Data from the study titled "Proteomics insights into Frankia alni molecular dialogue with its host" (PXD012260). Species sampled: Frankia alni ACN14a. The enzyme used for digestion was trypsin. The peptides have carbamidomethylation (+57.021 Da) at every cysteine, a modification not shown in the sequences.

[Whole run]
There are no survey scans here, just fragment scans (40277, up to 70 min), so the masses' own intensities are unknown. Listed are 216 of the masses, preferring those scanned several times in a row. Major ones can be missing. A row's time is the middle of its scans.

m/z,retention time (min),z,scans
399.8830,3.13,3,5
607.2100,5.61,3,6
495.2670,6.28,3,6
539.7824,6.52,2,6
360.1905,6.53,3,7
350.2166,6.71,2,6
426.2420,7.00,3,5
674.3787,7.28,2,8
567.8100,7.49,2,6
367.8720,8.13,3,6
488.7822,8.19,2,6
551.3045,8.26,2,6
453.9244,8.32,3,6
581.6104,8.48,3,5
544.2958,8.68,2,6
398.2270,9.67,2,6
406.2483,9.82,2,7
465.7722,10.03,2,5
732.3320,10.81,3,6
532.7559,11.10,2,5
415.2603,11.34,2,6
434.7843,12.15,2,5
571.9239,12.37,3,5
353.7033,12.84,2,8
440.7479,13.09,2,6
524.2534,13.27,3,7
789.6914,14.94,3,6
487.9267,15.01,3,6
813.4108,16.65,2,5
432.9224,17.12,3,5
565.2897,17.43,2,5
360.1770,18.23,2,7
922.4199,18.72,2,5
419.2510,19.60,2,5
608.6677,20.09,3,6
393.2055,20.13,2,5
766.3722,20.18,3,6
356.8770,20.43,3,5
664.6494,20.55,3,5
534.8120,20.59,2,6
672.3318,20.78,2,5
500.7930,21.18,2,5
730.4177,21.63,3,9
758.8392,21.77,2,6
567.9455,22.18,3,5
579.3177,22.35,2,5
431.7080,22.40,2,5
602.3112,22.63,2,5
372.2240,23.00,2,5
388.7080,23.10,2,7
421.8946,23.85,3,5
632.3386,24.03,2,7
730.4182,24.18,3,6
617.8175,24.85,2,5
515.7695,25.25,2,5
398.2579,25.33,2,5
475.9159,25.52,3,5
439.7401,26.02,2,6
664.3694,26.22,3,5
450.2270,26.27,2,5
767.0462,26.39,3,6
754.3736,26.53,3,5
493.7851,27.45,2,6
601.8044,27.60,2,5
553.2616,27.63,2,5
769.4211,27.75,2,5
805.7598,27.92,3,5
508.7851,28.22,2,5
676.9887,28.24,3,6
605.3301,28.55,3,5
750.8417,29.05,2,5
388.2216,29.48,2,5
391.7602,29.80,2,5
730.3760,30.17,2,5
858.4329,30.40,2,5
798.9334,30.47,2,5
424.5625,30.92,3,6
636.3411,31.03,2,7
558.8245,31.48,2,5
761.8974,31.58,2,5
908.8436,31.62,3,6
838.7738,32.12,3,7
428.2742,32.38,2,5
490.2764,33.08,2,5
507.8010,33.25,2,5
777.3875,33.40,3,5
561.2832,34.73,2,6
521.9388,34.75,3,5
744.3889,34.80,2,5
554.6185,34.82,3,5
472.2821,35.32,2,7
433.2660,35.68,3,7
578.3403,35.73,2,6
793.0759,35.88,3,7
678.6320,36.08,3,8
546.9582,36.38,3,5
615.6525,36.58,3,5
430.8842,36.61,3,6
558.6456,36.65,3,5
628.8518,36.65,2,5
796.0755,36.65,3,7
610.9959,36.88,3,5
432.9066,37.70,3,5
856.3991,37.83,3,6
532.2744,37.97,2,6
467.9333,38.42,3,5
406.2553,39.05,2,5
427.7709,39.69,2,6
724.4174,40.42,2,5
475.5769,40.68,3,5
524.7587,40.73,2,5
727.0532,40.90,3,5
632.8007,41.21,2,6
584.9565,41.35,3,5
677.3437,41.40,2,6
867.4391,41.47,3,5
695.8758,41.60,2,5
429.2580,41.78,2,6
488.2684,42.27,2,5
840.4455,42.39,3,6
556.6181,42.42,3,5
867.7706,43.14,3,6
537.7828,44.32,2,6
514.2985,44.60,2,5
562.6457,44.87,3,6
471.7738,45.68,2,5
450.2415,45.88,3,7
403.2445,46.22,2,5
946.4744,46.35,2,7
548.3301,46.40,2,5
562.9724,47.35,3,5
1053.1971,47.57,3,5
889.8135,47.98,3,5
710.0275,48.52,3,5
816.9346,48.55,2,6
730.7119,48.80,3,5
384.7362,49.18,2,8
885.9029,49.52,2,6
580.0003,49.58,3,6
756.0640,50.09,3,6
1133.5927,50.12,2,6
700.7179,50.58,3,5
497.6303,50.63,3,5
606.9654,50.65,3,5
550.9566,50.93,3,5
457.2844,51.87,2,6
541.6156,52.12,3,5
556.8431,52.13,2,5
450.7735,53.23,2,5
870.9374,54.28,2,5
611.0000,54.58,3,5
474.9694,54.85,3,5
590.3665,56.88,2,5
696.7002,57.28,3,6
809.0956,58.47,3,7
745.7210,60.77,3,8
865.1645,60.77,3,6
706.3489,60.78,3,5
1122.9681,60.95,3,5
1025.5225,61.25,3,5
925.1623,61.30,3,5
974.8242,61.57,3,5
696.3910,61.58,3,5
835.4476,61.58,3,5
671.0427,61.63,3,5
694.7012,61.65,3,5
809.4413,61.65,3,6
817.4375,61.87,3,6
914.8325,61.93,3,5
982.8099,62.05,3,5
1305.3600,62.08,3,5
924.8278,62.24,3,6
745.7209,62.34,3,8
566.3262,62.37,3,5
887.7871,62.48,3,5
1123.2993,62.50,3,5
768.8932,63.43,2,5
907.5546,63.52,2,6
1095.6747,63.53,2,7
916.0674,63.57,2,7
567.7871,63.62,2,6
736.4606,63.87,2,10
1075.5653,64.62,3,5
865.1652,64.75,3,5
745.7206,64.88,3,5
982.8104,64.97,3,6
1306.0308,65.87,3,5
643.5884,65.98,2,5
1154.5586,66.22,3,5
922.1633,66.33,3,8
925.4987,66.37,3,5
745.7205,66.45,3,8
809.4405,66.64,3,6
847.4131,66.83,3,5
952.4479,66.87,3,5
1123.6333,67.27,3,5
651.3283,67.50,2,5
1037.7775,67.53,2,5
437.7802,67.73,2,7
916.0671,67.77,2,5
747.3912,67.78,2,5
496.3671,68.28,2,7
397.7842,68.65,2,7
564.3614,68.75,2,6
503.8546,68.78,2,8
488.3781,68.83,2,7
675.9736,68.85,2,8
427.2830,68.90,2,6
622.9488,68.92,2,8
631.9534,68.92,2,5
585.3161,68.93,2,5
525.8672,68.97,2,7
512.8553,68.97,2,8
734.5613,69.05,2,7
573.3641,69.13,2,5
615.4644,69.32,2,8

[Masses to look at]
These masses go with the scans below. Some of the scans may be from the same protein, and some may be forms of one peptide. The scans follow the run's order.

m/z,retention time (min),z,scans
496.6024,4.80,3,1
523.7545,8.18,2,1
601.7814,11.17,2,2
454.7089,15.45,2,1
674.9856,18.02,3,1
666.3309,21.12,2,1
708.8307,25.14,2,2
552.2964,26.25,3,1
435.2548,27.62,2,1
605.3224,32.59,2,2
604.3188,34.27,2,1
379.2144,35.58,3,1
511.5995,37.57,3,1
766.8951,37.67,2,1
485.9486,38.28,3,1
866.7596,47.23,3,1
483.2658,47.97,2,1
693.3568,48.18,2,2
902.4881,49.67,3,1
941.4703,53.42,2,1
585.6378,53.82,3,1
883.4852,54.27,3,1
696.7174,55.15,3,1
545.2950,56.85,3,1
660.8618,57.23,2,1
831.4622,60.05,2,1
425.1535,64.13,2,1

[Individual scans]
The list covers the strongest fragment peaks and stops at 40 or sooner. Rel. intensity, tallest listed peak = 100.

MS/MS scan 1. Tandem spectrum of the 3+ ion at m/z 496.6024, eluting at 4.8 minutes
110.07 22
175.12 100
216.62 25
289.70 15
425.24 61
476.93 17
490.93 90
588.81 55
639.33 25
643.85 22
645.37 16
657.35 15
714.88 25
Matched peaks:
175.12,y1 +R
639.33,y6
425.24,b7²⁺
588.81,b11²⁺
657.35,b12²⁺ +H
490.93,p-NH3³⁺
110.07,imm. H
Best match: RRPPVQDGAAQHR (prob. 75%) or anything else (prob. 25%)

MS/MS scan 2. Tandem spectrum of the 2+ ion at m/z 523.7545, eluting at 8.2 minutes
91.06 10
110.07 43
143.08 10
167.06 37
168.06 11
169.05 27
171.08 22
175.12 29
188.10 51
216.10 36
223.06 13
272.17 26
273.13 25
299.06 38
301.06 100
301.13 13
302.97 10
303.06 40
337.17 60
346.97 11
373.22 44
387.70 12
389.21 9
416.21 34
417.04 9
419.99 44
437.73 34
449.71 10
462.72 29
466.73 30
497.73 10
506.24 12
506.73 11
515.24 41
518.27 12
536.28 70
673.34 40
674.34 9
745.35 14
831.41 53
Matched peaks:
175.12,y1 +R
272.17,y2 +P
373.22,y3 +T
536.28,y4 +Y
673.34,y5 +H
337.17,y5²⁺
387.70,y6²⁺ +T
831.41,y7 +G
416.21,y7²⁺
466.73,y8²⁺ +T
216.10,b2 +NT
518.27,y4-H2O
188.10,a2
515.24,p-NH3²⁺
273.13,internal HY-CO
301.13,internal HY
110.07,imm. H
Best match: NTGTHYTPR (prob. 99%)

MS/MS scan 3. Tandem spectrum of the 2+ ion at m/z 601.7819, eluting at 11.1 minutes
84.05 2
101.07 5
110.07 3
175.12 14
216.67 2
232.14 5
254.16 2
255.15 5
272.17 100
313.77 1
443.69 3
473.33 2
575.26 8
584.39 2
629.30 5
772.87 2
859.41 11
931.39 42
Matched peaks:
175.12,y1 +R
272.17,y2 +P
931.39,b7
254.16,y2-H2O
255.15,y2-NH3
Best match: LRCCPPM[Oxidation]PR (prob. 85%) or anything else (prob. 15%)

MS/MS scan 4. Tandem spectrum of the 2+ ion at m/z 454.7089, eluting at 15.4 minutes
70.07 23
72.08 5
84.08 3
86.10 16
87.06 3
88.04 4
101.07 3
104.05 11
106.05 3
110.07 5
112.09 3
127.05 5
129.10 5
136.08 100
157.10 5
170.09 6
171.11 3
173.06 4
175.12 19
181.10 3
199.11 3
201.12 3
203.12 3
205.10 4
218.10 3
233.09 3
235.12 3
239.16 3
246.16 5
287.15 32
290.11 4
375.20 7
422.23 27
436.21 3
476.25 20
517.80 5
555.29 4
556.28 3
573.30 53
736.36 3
Matched peaks:
175.12,y1 +R
375.20,y3 +AE
476.25,y4 +T
573.30,y5 +P
287.15,y5²⁺
736.36,y6 +Y
173.06,b2 +GD
555.29,y5-H2O
556.28,y5-NH3
171.11,internal PT-CO
181.10,internal PT-H2O
199.11,internal PT
70.07,imm. P
88.04,imm. D
112.09,imm. R-NH3
136.08,imm. Y
Best match: GDYPTAER (prob. 99%)

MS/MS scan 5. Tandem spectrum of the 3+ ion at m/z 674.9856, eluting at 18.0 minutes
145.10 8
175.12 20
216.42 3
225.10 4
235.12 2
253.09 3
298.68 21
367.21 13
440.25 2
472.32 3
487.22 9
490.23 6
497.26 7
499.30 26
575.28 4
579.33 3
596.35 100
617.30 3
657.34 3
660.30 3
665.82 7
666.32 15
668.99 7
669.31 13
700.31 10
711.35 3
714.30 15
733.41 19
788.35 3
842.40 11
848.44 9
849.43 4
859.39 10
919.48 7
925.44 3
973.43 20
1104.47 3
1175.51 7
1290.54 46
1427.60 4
Matched peaks:
175.12,y1 +R
499.30,y4 +PVQ
596.35,y5 +P
298.68,y5²⁺
733.41,y6 +H
367.21,y6²⁺
848.44,y7 +D
919.48,y8 +A
788.35,b8
859.39,b9 +A
973.43,b10 +N
487.22,b10²⁺
1104.47,b11 +M
1175.51,b12 +A
1290.54,b13 +D
1427.60,b14 +H
714.30,b14²⁺
579.33,y5-NH3
145.10,a2
668.99,p-H2O³⁺
669.31,p-NH3³⁺
225.10,internal DH-CO
235.12,internal HP
253.09,internal DH
Best match: TAGRDEASANMADHPPVQR (prob. 99%)

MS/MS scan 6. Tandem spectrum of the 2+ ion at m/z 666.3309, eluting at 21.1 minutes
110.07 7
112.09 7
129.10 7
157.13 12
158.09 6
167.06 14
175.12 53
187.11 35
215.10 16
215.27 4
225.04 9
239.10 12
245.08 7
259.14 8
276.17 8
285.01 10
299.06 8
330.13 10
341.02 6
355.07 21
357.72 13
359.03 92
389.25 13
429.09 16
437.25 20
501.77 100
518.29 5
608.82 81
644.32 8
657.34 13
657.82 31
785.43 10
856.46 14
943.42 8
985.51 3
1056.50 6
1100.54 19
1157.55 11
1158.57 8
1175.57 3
Matched peaks:
175.12,y1 +R
276.17,y2 +T
389.25,y3 +I
518.29,y4 +E
437.25,y7²⁺ +AQR
501.77,y8²⁺ +E
608.82,y10²⁺ +VD
215.10,b2 +DV
330.13,b3 +D
943.42,b8
1056.50,b9 +I
1157.55,b10 +T
158.09,y1-NH3
259.14,y2-NH3
785.43,y6-NH3
985.51,y8-NH3
1100.54,y9-NH3
187.11,a2
657.82,p-NH3²⁺
245.08,internal DE
112.09,imm. R-NH3
Best match: DVDEAQREITR (prob. 99%)

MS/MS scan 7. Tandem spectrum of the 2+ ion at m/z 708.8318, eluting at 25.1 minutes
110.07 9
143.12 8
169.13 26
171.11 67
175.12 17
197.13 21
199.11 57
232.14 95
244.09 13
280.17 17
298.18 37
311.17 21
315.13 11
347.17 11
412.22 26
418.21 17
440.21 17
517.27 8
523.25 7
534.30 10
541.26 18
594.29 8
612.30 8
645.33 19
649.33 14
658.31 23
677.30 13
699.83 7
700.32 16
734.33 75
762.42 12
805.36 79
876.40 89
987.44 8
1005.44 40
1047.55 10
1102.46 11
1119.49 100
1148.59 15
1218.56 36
Matched peaks:
175.12,y1 +R
232.14,y2 +G
347.17,y3 +D
418.21,y4 +A
517.27,y5 +V
677.30,y6 +C
734.33,y7 +G
805.36,y8 +A
876.40,y9 +A
1005.44,y10 +E
1119.49,y11 +N
1218.56,y12 +V
658.31,y13²⁺ +P
199.11,b2 +TP
298.18,b3 +V
412.22,b4 +N
541.26,b5 +E
612.30,b6 +A
987.44,y10-H2O
1102.46,y11-NH3
280.17,b3-H2O
523.25,b5-H2O
594.29,b6-H2O
171.11,a2
699.83,p-H2O²⁺
700.32,p-NH3²⁺
169.13,internal PV-CO
197.13,internal PV
244.09,internal NE
311.17,internal PVN
315.13,internal NEA
440.21,internal PVNE
Best match: TPVNEAAGCVADGR (prob. 99%)

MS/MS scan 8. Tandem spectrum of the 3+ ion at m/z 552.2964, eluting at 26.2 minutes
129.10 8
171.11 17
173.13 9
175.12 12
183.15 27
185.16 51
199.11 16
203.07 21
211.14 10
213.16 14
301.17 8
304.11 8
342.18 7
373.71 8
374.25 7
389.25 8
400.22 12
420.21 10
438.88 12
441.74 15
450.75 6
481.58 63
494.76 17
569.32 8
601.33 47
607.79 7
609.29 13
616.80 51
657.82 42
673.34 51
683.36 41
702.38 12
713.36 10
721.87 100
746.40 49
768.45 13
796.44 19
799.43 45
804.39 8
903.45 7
Matched peaks:
374.25,y3 +ARK
494.76,y8²⁺
616.80,y10²⁺ +ED
673.34,y11²⁺ +L
721.87,y12²⁺ +P
481.58,y12³⁺
213.16,b2 +LV
129.10,y1-H2O
607.79,y10-H2O²⁺
713.36,y12-NH3²⁺
185.16,a2
Best match: LVPLEDAEREEARK (prob. 90%)
Likely also present: SDTPTPDLTR (2+), giving y1 175.12, b2 203.07, b3 304.11, y3 389.25, y5 601.33, y6 702.38, y7 799.43

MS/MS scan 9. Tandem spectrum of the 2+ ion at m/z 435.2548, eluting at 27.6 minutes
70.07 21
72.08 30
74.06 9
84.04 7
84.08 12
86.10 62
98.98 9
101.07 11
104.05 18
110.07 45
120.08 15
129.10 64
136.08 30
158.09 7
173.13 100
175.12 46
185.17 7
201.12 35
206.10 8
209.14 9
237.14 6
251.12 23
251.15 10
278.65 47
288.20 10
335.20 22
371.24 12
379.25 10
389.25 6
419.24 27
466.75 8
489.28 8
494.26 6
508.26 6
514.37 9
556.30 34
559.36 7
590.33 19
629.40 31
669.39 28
Matched peaks:
175.12,y1 +R
288.20,y2 +L
419.24,y3 +M
556.30,y4 +H
278.65,y4²⁺
669.39,y5 +L
335.20,y5²⁺
201.12,b2 +TV
158.09,y1-NH3
74.06,a1
173.13,a2
251.15,internal LH
72.08,imm. V
86.10,imm. L/I
104.05,imm. M
110.07,imm. H
Best match: TVLHMLR (prob. 99%)

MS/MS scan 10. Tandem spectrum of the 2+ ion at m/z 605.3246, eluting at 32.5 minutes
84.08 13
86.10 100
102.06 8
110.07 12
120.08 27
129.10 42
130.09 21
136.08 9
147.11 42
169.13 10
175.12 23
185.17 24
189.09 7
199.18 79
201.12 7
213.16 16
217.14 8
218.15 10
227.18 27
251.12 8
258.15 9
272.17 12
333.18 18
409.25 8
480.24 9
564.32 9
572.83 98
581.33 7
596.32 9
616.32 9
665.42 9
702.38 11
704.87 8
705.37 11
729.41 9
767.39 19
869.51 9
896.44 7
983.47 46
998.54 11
Matched peaks:
147.11,y1 +K
409.25,y3 +YV
581.33,y5 +TA
767.39,y7 +GE
896.44,y8 +E
983.47,y9 +S
227.18,b2 +LL
129.10,y1-H2O
130.09,y1-NH3
199.18,a2
596.32,p-H2O²⁺
201.12,internal LS
84.08,imm. K-NH3
86.10,imm. L/I
102.06,imm. E
136.08,imm. Y
Best match: LLSEGETAYVK (prob. 99%)

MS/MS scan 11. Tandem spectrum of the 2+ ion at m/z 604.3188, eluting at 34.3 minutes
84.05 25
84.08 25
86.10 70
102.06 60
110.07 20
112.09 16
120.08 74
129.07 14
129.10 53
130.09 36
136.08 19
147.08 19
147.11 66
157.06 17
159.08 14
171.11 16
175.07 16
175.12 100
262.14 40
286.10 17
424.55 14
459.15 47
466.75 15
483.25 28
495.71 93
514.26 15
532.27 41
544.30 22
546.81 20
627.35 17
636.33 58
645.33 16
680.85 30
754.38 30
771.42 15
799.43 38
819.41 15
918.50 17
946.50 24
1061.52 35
Matched peaks:
147.11,y1 +K
262.14,y2 +D
546.81,y9²⁺
627.35,b5
799.43,b7 +TA
946.50,b8 +F
1061.52,b9 +D
129.10,y1-H2O
130.09,y1-NH3
918.50,a8
84.05,imm. E-H2O
84.08,imm. K-NH3
86.10,imm. L/I
102.06,imm. E
112.09,imm. R-NH3
120.08,imm. F
Best match: DRIIETAFDK (prob. 98%)

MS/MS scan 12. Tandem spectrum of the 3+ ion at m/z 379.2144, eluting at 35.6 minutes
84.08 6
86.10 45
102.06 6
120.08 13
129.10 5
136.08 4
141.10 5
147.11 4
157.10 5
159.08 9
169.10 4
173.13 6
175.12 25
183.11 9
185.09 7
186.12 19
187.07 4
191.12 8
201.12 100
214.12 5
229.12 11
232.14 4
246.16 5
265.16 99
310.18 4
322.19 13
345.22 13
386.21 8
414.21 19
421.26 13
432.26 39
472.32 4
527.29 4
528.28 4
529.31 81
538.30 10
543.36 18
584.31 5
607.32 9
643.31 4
Matched peaks: none
Best match: none found

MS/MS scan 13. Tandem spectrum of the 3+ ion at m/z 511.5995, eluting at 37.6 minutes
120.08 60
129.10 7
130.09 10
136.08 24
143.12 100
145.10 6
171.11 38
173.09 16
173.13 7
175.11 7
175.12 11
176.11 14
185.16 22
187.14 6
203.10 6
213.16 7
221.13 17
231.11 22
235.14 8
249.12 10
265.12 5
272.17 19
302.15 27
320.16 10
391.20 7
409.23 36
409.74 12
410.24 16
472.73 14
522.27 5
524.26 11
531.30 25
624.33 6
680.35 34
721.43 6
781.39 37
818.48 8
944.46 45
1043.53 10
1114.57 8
Matched peaks:
272.17,y2 +PR
409.23,y3 +H
524.26,y4 +D
680.35,y6 +GV
781.39,y7 +T
391.20,y7²⁺
944.46,y8 +Y
472.73,y8²⁺
1043.53,y9 +V
522.27,y9²⁺
1114.57,y10 +A
171.11,b2 +AV
143.12,a2
145.10,internal TA-CO
173.09,internal TA
221.13,internal FT-CO
231.11,internal FT-H2O
249.12,internal FT
265.12,internal YT
302.15,internal FTA-H2O
320.16,internal FTA
120.08,imm. F
136.08,imm. Y
Best match: AVFTAVYTGVDHPR (prob. 99%)

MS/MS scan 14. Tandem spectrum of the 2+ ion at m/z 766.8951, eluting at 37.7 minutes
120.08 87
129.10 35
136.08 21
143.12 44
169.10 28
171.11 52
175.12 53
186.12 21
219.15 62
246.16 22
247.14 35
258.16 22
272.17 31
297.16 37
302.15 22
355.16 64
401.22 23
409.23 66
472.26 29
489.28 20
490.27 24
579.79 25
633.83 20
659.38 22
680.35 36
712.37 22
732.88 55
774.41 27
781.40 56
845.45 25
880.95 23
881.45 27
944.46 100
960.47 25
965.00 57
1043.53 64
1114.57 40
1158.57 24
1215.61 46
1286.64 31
Same neutral mass as scan 13, at another charge and at about the same time. The peaks in common include scan 13's b2, y2, y3, y6, y7, y8, y9 and y10.
Matched peaks:
175.12,y1 +R
272.17,y2 +P
409.23,y3 +H
680.35,y6 +GVD
781.40,y7 +T
944.46,y8 +Y
1043.53,y9 +V
1114.57,y10 +A
1215.61,y11 +T
171.11,b2 +AV
490.27,b5 +FTA
401.22,b4-H2O
472.26,b5-H2O
143.12,a2
219.15,internal VF-CO
247.14,internal VF
120.08,imm. F
136.08,imm. Y
Best match: AVFTAVYTGVDHPR (prob. 99%)

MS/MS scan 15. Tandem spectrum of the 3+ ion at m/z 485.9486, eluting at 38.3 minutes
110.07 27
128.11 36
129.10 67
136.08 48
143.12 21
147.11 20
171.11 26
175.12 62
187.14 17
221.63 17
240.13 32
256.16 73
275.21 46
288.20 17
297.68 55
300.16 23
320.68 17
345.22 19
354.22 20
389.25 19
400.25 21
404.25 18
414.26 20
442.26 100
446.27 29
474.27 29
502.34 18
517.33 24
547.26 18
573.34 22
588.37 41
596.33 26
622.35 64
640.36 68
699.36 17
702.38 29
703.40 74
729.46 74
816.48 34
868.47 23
Matched peaks:
147.11,y1 +K
275.21,y2 +K
404.25,y3 +E
517.33,y4 +L
588.37,y5 +A
703.40,y6 +D
816.48,y7 +L
442.26,b3 +RVW
221.63,b3²⁺
640.36,b5 +PT
320.68,b5²⁺
868.47,b7 +LD
129.10,y1-H2O
622.35,b5-H2O
414.26,a3
300.16,internal LDA
Best match: RVWPTLDALEKK (prob. 99%)

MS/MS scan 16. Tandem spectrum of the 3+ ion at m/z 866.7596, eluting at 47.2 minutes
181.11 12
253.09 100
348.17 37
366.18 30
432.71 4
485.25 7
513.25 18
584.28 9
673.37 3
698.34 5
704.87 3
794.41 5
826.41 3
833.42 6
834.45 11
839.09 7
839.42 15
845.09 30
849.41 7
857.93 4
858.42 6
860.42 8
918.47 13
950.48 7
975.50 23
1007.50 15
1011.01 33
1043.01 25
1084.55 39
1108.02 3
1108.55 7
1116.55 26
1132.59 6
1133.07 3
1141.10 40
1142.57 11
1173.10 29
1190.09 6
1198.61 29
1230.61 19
Matched peaks:
834.45,y7
704.87,y12²⁺
826.41,y14²⁺ +NE
950.48,y16²⁺ +TF
1007.50,y17²⁺ +N
1043.01,y18²⁺ +A
1116.55,y19²⁺ +F
1173.10,y20²⁺ +L
1230.61,y21²⁺ +D
253.09,b2 +HD
366.18,b3 +L
513.25,b4 +F
584.28,b5 +A
794.41,y14-CH4SO²⁺
918.47,y16-CH4SO²⁺
975.50,y17-CH4SO²⁺
1011.01,y18-CH4SO²⁺
1084.55,y19-CH4SO²⁺
1108.02,y19-NH3²⁺
1141.10,y20-CH4SO²⁺
1198.61,y21-CH4SO²⁺
348.17,b3-H2O
485.25,a4
845.09,p-CH4SO³⁺
860.42,p-H2O³⁺
Best match: HDLFANTFNETVAM[Oxidation]RPGQYLTR picked at isotope +1 (prob. 90%)

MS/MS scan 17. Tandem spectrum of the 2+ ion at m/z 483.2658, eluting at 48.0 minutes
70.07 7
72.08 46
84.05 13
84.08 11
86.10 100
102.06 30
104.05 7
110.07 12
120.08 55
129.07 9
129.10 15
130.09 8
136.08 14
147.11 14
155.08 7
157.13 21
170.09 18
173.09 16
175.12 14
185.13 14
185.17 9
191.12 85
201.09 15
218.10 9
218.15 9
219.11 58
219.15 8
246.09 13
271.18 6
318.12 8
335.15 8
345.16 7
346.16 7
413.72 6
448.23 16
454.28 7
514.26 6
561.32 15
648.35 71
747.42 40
Matched peaks:
175.12,y1 +R
335.15,y2 +C
448.23,y3 +L
561.32,y4 +L
648.35,y5 +S
747.42,y6 +V
219.11,b2 +AF
318.12,y2-NH3
191.12,a2
72.08,imm. V
86.10,imm. L/I
120.08,imm. F
Best match: AFVSLLCR (prob. 99%)

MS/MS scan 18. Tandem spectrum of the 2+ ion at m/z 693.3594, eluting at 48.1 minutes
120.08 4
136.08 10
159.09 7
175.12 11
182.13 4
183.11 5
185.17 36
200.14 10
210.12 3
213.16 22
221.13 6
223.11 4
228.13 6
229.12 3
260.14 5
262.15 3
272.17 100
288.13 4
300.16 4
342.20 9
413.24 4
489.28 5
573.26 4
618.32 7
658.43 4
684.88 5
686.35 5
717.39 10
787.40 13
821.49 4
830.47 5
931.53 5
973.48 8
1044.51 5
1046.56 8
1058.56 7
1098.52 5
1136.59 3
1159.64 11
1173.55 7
Matched peaks:
175.12,y1 +R
272.17,y2 +P
573.26,y5 +EGD
686.35,y6 +L
787.40,y7 +T
973.48,y8 +W
1044.51,y9 +A
1173.55,y10 +E
213.16,b2 +LV
342.20,b3 +E
413.24,b4 +A
185.17,a2
229.12,internal VE
260.14,internal WT-CO
288.13,internal WT
300.16,internal VEA
159.09,imm. W
Best match: LVEAWTLEGDPR (prob. 99%)

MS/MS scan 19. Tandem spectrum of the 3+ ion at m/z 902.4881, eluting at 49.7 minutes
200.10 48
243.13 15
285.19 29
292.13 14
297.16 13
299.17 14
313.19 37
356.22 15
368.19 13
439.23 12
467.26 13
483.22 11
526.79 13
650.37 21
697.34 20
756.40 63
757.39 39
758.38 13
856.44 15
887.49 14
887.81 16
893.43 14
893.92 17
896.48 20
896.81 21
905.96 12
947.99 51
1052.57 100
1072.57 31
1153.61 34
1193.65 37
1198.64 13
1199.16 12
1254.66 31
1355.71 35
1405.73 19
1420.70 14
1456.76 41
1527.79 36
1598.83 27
Matched peaks:
1193.65,y11
1405.73,y13 +PD
292.13,b2 +YQ
1072.57,b9
650.37,b11²⁺ +AR
756.40,b13²⁺ +PD
1198.64,y22-NH3²⁺
896.48,p-NH3³⁺
Best match: YQLRPVESVARPDTEVSLVTFAAR picked at isotope +1 (prob. 60%) or anything else (prob. 40%)

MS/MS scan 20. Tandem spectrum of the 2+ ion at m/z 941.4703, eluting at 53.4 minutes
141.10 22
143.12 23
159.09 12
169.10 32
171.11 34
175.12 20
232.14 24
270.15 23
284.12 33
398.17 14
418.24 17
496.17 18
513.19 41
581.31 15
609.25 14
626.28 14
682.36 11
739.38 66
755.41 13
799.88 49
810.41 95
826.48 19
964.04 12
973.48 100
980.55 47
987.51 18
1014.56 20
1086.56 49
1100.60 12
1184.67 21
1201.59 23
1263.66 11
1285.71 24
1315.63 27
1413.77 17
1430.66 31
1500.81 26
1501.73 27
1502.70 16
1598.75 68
Matched peaks:
175.12,y1 +R
232.14,y2 +G
418.24,y4 +SV
682.36,y6 +TY
739.38,y7 +G
810.41,y8 +A
973.48,y9 +Y
1086.56,y10 +L
1201.59,y11 +D
1315.63,y12 +N
1430.66,y13 +D
1598.75,y15 +PA
799.88,y15²⁺
171.11,b2 +GL
143.12,a2
141.10,internal PA-CO
169.10,internal PA
284.12,internal PAD
398.17,internal PADN
513.19,internal PADND
626.28,internal PADNDL
Best match: GLLPADNDLYAGTYSVGR (prob. 99%)

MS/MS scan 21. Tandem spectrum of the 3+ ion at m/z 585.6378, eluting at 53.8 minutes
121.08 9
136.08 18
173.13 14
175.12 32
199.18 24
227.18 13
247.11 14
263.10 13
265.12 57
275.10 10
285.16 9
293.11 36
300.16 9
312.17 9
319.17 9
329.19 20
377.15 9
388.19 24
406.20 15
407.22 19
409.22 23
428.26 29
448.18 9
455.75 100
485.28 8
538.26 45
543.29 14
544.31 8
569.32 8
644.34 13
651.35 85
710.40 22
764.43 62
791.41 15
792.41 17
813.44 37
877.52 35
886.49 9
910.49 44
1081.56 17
Matched peaks:
175.12,y1 +R
319.17,y3 +GS
569.32,y5 +LH
813.44,y7 +PF
407.22,y7²⁺
910.49,y8 +P
455.75,y8²⁺
1081.56,y10 +GN
377.15,b4
448.18,b5 +A
285.16,internal IGN
300.16,internal DAI
Best match: GGFDAIIGNPPFLHGSR (prob. 99%)
Likely also present: TNDNVADMVFTDVPGR (3+), giving y3 329.19, y4 428.26, y5 543.29, y6 644.34, y7 791.41

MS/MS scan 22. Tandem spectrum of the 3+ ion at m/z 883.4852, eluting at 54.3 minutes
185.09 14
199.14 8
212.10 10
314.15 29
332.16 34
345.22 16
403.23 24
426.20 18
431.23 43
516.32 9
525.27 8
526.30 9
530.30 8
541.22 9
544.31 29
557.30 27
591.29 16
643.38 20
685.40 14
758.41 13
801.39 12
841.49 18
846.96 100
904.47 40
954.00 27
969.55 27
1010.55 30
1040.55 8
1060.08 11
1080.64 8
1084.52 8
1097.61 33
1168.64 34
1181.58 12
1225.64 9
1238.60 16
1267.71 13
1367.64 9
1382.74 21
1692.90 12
Matched peaks:
345.22,y3 +AVR
557.30,y5 +PD
685.40,y6 +K
841.49,y8 +GV
969.55,y10 +GA
1097.61,y12 +GA
1168.64,y13 +A
1267.71,y14 +V
1382.74,y15 +D
1692.90,y18 +PNV
846.96,y18²⁺
904.47,y19²⁺ +D
954.00,y20²⁺ +V
1010.55,y21²⁺ +L
1060.08,y22²⁺ +V
199.14,b2 +VV
530.30,b5 +PSF
185.09,internal PS
212.10,internal PN
314.15,internal PSF-H2O
332.16,internal PSF
426.20,internal VDPN
431.23,internal VPSF
525.27,internal PNVDV
544.31,internal PSFVL
643.38,internal PSFVLV
Best match: VVPSFVLVDPNVDVAGAGAGVKPDAVR (prob. 99%)

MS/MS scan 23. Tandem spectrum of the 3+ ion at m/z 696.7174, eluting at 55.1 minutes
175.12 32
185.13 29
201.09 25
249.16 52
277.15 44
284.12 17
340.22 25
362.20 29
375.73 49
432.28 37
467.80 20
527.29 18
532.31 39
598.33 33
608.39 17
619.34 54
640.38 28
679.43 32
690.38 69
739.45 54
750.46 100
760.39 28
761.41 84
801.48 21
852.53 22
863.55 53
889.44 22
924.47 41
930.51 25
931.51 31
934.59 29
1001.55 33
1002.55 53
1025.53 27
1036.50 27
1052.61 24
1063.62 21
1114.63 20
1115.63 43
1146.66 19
Matched peaks:
362.20,y4
532.31,y6 +GL
619.34,y7 +S
690.38,y8 +A
761.41,y9 +A
924.47,y10 +Y
1025.53,y11 +T
608.39,b6
679.43,b7 +A
340.22,b7²⁺
750.46,b8 +A
375.73,b8²⁺
863.55,b9 +L
432.28,b9²⁺
934.59,b10 +A
467.80,b10²⁺
1063.62,b11 +E
1146.66,b12-H2O
185.13,internal LA
201.09,internal AE
Best match: GRPLLAAALAETYAASGLGSAK (prob. 99%)

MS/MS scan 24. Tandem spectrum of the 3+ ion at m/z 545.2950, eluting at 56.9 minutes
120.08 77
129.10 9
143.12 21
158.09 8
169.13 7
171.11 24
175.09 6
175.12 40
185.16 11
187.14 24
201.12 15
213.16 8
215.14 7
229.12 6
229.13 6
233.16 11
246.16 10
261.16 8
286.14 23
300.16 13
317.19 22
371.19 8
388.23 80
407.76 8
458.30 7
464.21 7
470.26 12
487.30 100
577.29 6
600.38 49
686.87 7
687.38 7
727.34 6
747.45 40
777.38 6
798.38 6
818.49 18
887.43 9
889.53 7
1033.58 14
Matched peaks:
175.12,y1 +R
246.16,y2 +A
317.19,y3 +A
388.23,y4 +A
487.30,y5 +V
600.38,y6 +L
747.45,y7 +F
818.49,y8 +A
889.53,y9 +A
1033.58,y11 +GS
171.11,b2 +VA
286.14,b3 +D
470.26,b5 +IA
887.43,b10
158.09,y1-NH3
229.13,y2-NH3
727.34,b8-H2O
798.38,b9-H2O
143.12,a2
185.16,internal LV-CO
213.16,internal LV
233.16,internal FL-CO
261.16,internal FL
300.16,internal ADI
120.08,imm. F
Best match: VADIAMGSAAFLVAAAR (prob. 99%)

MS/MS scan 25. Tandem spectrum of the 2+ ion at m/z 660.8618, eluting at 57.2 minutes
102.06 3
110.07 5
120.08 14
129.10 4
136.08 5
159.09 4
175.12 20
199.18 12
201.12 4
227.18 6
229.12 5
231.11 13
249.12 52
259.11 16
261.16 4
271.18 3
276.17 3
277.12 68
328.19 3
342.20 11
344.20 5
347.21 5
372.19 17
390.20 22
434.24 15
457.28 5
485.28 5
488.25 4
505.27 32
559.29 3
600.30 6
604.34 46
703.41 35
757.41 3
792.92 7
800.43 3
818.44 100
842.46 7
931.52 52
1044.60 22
Matched peaks:
175.12,y1 +R
276.17,y2 +T
347.21,y3 +A
434.24,y4 +S
505.27,y5 +A
604.34,y6 +V
703.41,y7 +V
818.44,y8 +D
931.52,y9 +I
1044.60,y10 +L
277.12,b2 +EF
390.20,b3 +L
800.43,y8-H2O
259.11,b2-H2O
372.19,b3-H2O
485.28,b4-H2O
600.30,b5-H2O
102.06,a1
249.12,a2
199.18,internal LI-CO
201.12,internal ID-CO
227.18,internal LI
229.12,internal ID
261.16,internal FL
328.19,internal IDV
342.20,internal LID
120.08,imm. F
Best match: EFLIDVVASATR (prob. 99%)

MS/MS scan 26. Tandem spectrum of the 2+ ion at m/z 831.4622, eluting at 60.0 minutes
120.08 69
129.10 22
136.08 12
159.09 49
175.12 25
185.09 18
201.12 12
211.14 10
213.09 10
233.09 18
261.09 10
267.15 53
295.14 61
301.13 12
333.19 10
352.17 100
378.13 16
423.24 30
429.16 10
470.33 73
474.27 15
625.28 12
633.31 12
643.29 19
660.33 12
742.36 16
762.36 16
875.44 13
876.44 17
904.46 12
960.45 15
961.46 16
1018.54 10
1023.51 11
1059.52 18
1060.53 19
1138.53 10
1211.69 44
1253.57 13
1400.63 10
Matched peaks:
470.33,y4
1211.69,y11
295.14,b2 +FF
352.17,b3 +G
129.10,y1-H2O
267.15,a2
185.09,internal PD-CO
211.14,internal PL
213.09,internal PD
429.16,internal PDSE
643.29,internal PDSETL
120.08,imm. F
Best match: FFGVPDSETLVPLLK (prob. 90%)

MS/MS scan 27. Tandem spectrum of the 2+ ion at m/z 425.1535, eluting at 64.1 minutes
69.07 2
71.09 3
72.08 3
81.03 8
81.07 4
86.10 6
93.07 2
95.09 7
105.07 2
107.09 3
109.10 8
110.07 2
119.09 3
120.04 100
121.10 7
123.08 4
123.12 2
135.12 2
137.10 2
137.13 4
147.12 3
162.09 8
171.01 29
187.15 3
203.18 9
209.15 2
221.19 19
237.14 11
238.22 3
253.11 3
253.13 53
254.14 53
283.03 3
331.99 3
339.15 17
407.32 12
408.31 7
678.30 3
Matched peaks: none
Best match: no peptide assigned

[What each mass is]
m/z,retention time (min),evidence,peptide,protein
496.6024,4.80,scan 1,RRPPVQDGAAQHR (uncertain),"site-specific DNA-methyltransferase (adenine-specific) (Q0RU18), if the peptide is right"
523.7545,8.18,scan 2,NTGTHYTPR,site-specific DNA-methyltransferase (adenine-specific) (Q0RU18)
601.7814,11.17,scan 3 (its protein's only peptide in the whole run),LRCCPPM[Oxidation]PR,Uncharacterized protein (Q0RL36) (rests on one peptide)
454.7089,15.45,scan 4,GDYPTAER,site-specific DNA-methyltransferase (adenine-specific) (Q0RU18)
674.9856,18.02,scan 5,TAGRDEASANMADHPPVQR,Uncharacterized protein (Q0RHK3)
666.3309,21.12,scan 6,DVDEAQREITR,site-specific DNA-methyltransferase (adenine-specific) (Q0RU18)
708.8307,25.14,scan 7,TPVNEAAGCVADGR,site-specific DNA-methyltransferase (adenine-specific) (Q0RU18)
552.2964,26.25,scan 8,LVPLEDAEREEARK,site-specific DNA-methyltransferase (adenine-specific) (Q0RU18)
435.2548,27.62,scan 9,TVLHMLR,site-specific DNA-methyltransferase (adenine-specific) (Q0RU18)
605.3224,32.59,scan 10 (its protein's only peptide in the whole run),LLSEGETAYVK,Transcriptional regulator (Q0RGG2) (rests on one peptide)
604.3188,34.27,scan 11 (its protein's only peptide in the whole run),DRIIETAFDK,nuoL (rests on one peptide)
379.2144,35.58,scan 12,unlabelled,-
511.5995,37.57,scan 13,AVFTAVYTGVDHPR,site-specific DNA-methyltransferase (adenine-specific) (Q0RU18)
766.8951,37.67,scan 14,AVFTAVYTGVDHPR,site-specific DNA-methyltransferase (adenine-specific) (Q0RU18)
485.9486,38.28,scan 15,RVWPTLDALEKK,site-specific DNA-methyltransferase (adenine-specific) (Q0RU18)
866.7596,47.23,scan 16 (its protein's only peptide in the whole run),HDLFANTFNETVAM[Oxidation]RPGQYLTR picked at isotope +1,nuoL (rests on one peptide)
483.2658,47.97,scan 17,AFVSLLCR,site-specific DNA-methyltransferase (adenine-specific) (Q0RU18)
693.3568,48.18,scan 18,LVEAWTLEGDPR,site-specific DNA-methyltransferase (adenine-specific) (Q0RU18)
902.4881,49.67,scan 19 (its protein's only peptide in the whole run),YQLRPVESVARPDTEVSLVTFAAR picked at isotope +1 (uncertain),"nuoL, if the peptide is right (rests on one peptide)"
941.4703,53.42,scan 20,GLLPADNDLYAGTYSVGR,site-specific DNA-methyltransferase (adenine-specific) (Q0RU18)
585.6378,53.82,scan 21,GGFDAIIGNPPFLHGSR,site-specific DNA-methyltransferase (adenine-specific) (Q0RU18)
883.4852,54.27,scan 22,VVPSFVLVDPNVDVAGAGAGVKPDAVR,site-specific DNA-methyltransferase (adenine-specific) (Q0RU18)
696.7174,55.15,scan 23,GRPLLAAALAETYAASGLGSAK,site-specific DNA-methyltransferase (adenine-specific) (Q0RU18)
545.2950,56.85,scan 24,VADIAMGSAAFLVAAAR,site-specific DNA-methyltransferase (adenine-specific) (Q0RU18)
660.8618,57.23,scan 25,EFLIDVVASATR,site-specific DNA-methyltransferase (adenine-specific) (Q0RU18)
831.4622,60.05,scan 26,FFGVPDSETLVPLLK,site-specific DNA-methyltransferase (adenine-specific) (Q0RU18)
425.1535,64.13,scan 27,unlabelled,-

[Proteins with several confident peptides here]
- Scans 2, 4, 6, 7, 8, 9, 13, 14, 15, 17, 18, 20, 21, 22, 23, 24, 25 and 26: 17 peptides of site-specific DNA-methyltransferase (adenine-specific) (FRAAL0249, Q0RU18). These scans cover residues 64-75, 170-196, 277-284, 287-301, 373-390, 420-433, 460-466, 542-563, 569-582, 590-597, 631-639, 681-697, 703-714, 913-923, 952-968, 979-990 and 1067-1080 of its 1439 residues. Scan 1 may belong here too.
- Scans 11 and 16: 2 peptides of NADH dehydrogenase I chain L, membrane subunit (nuoL, Q0RRV7). These scans cover residues 427-436 and 580-601 of its 661 residues. Scan 19 may belong here too.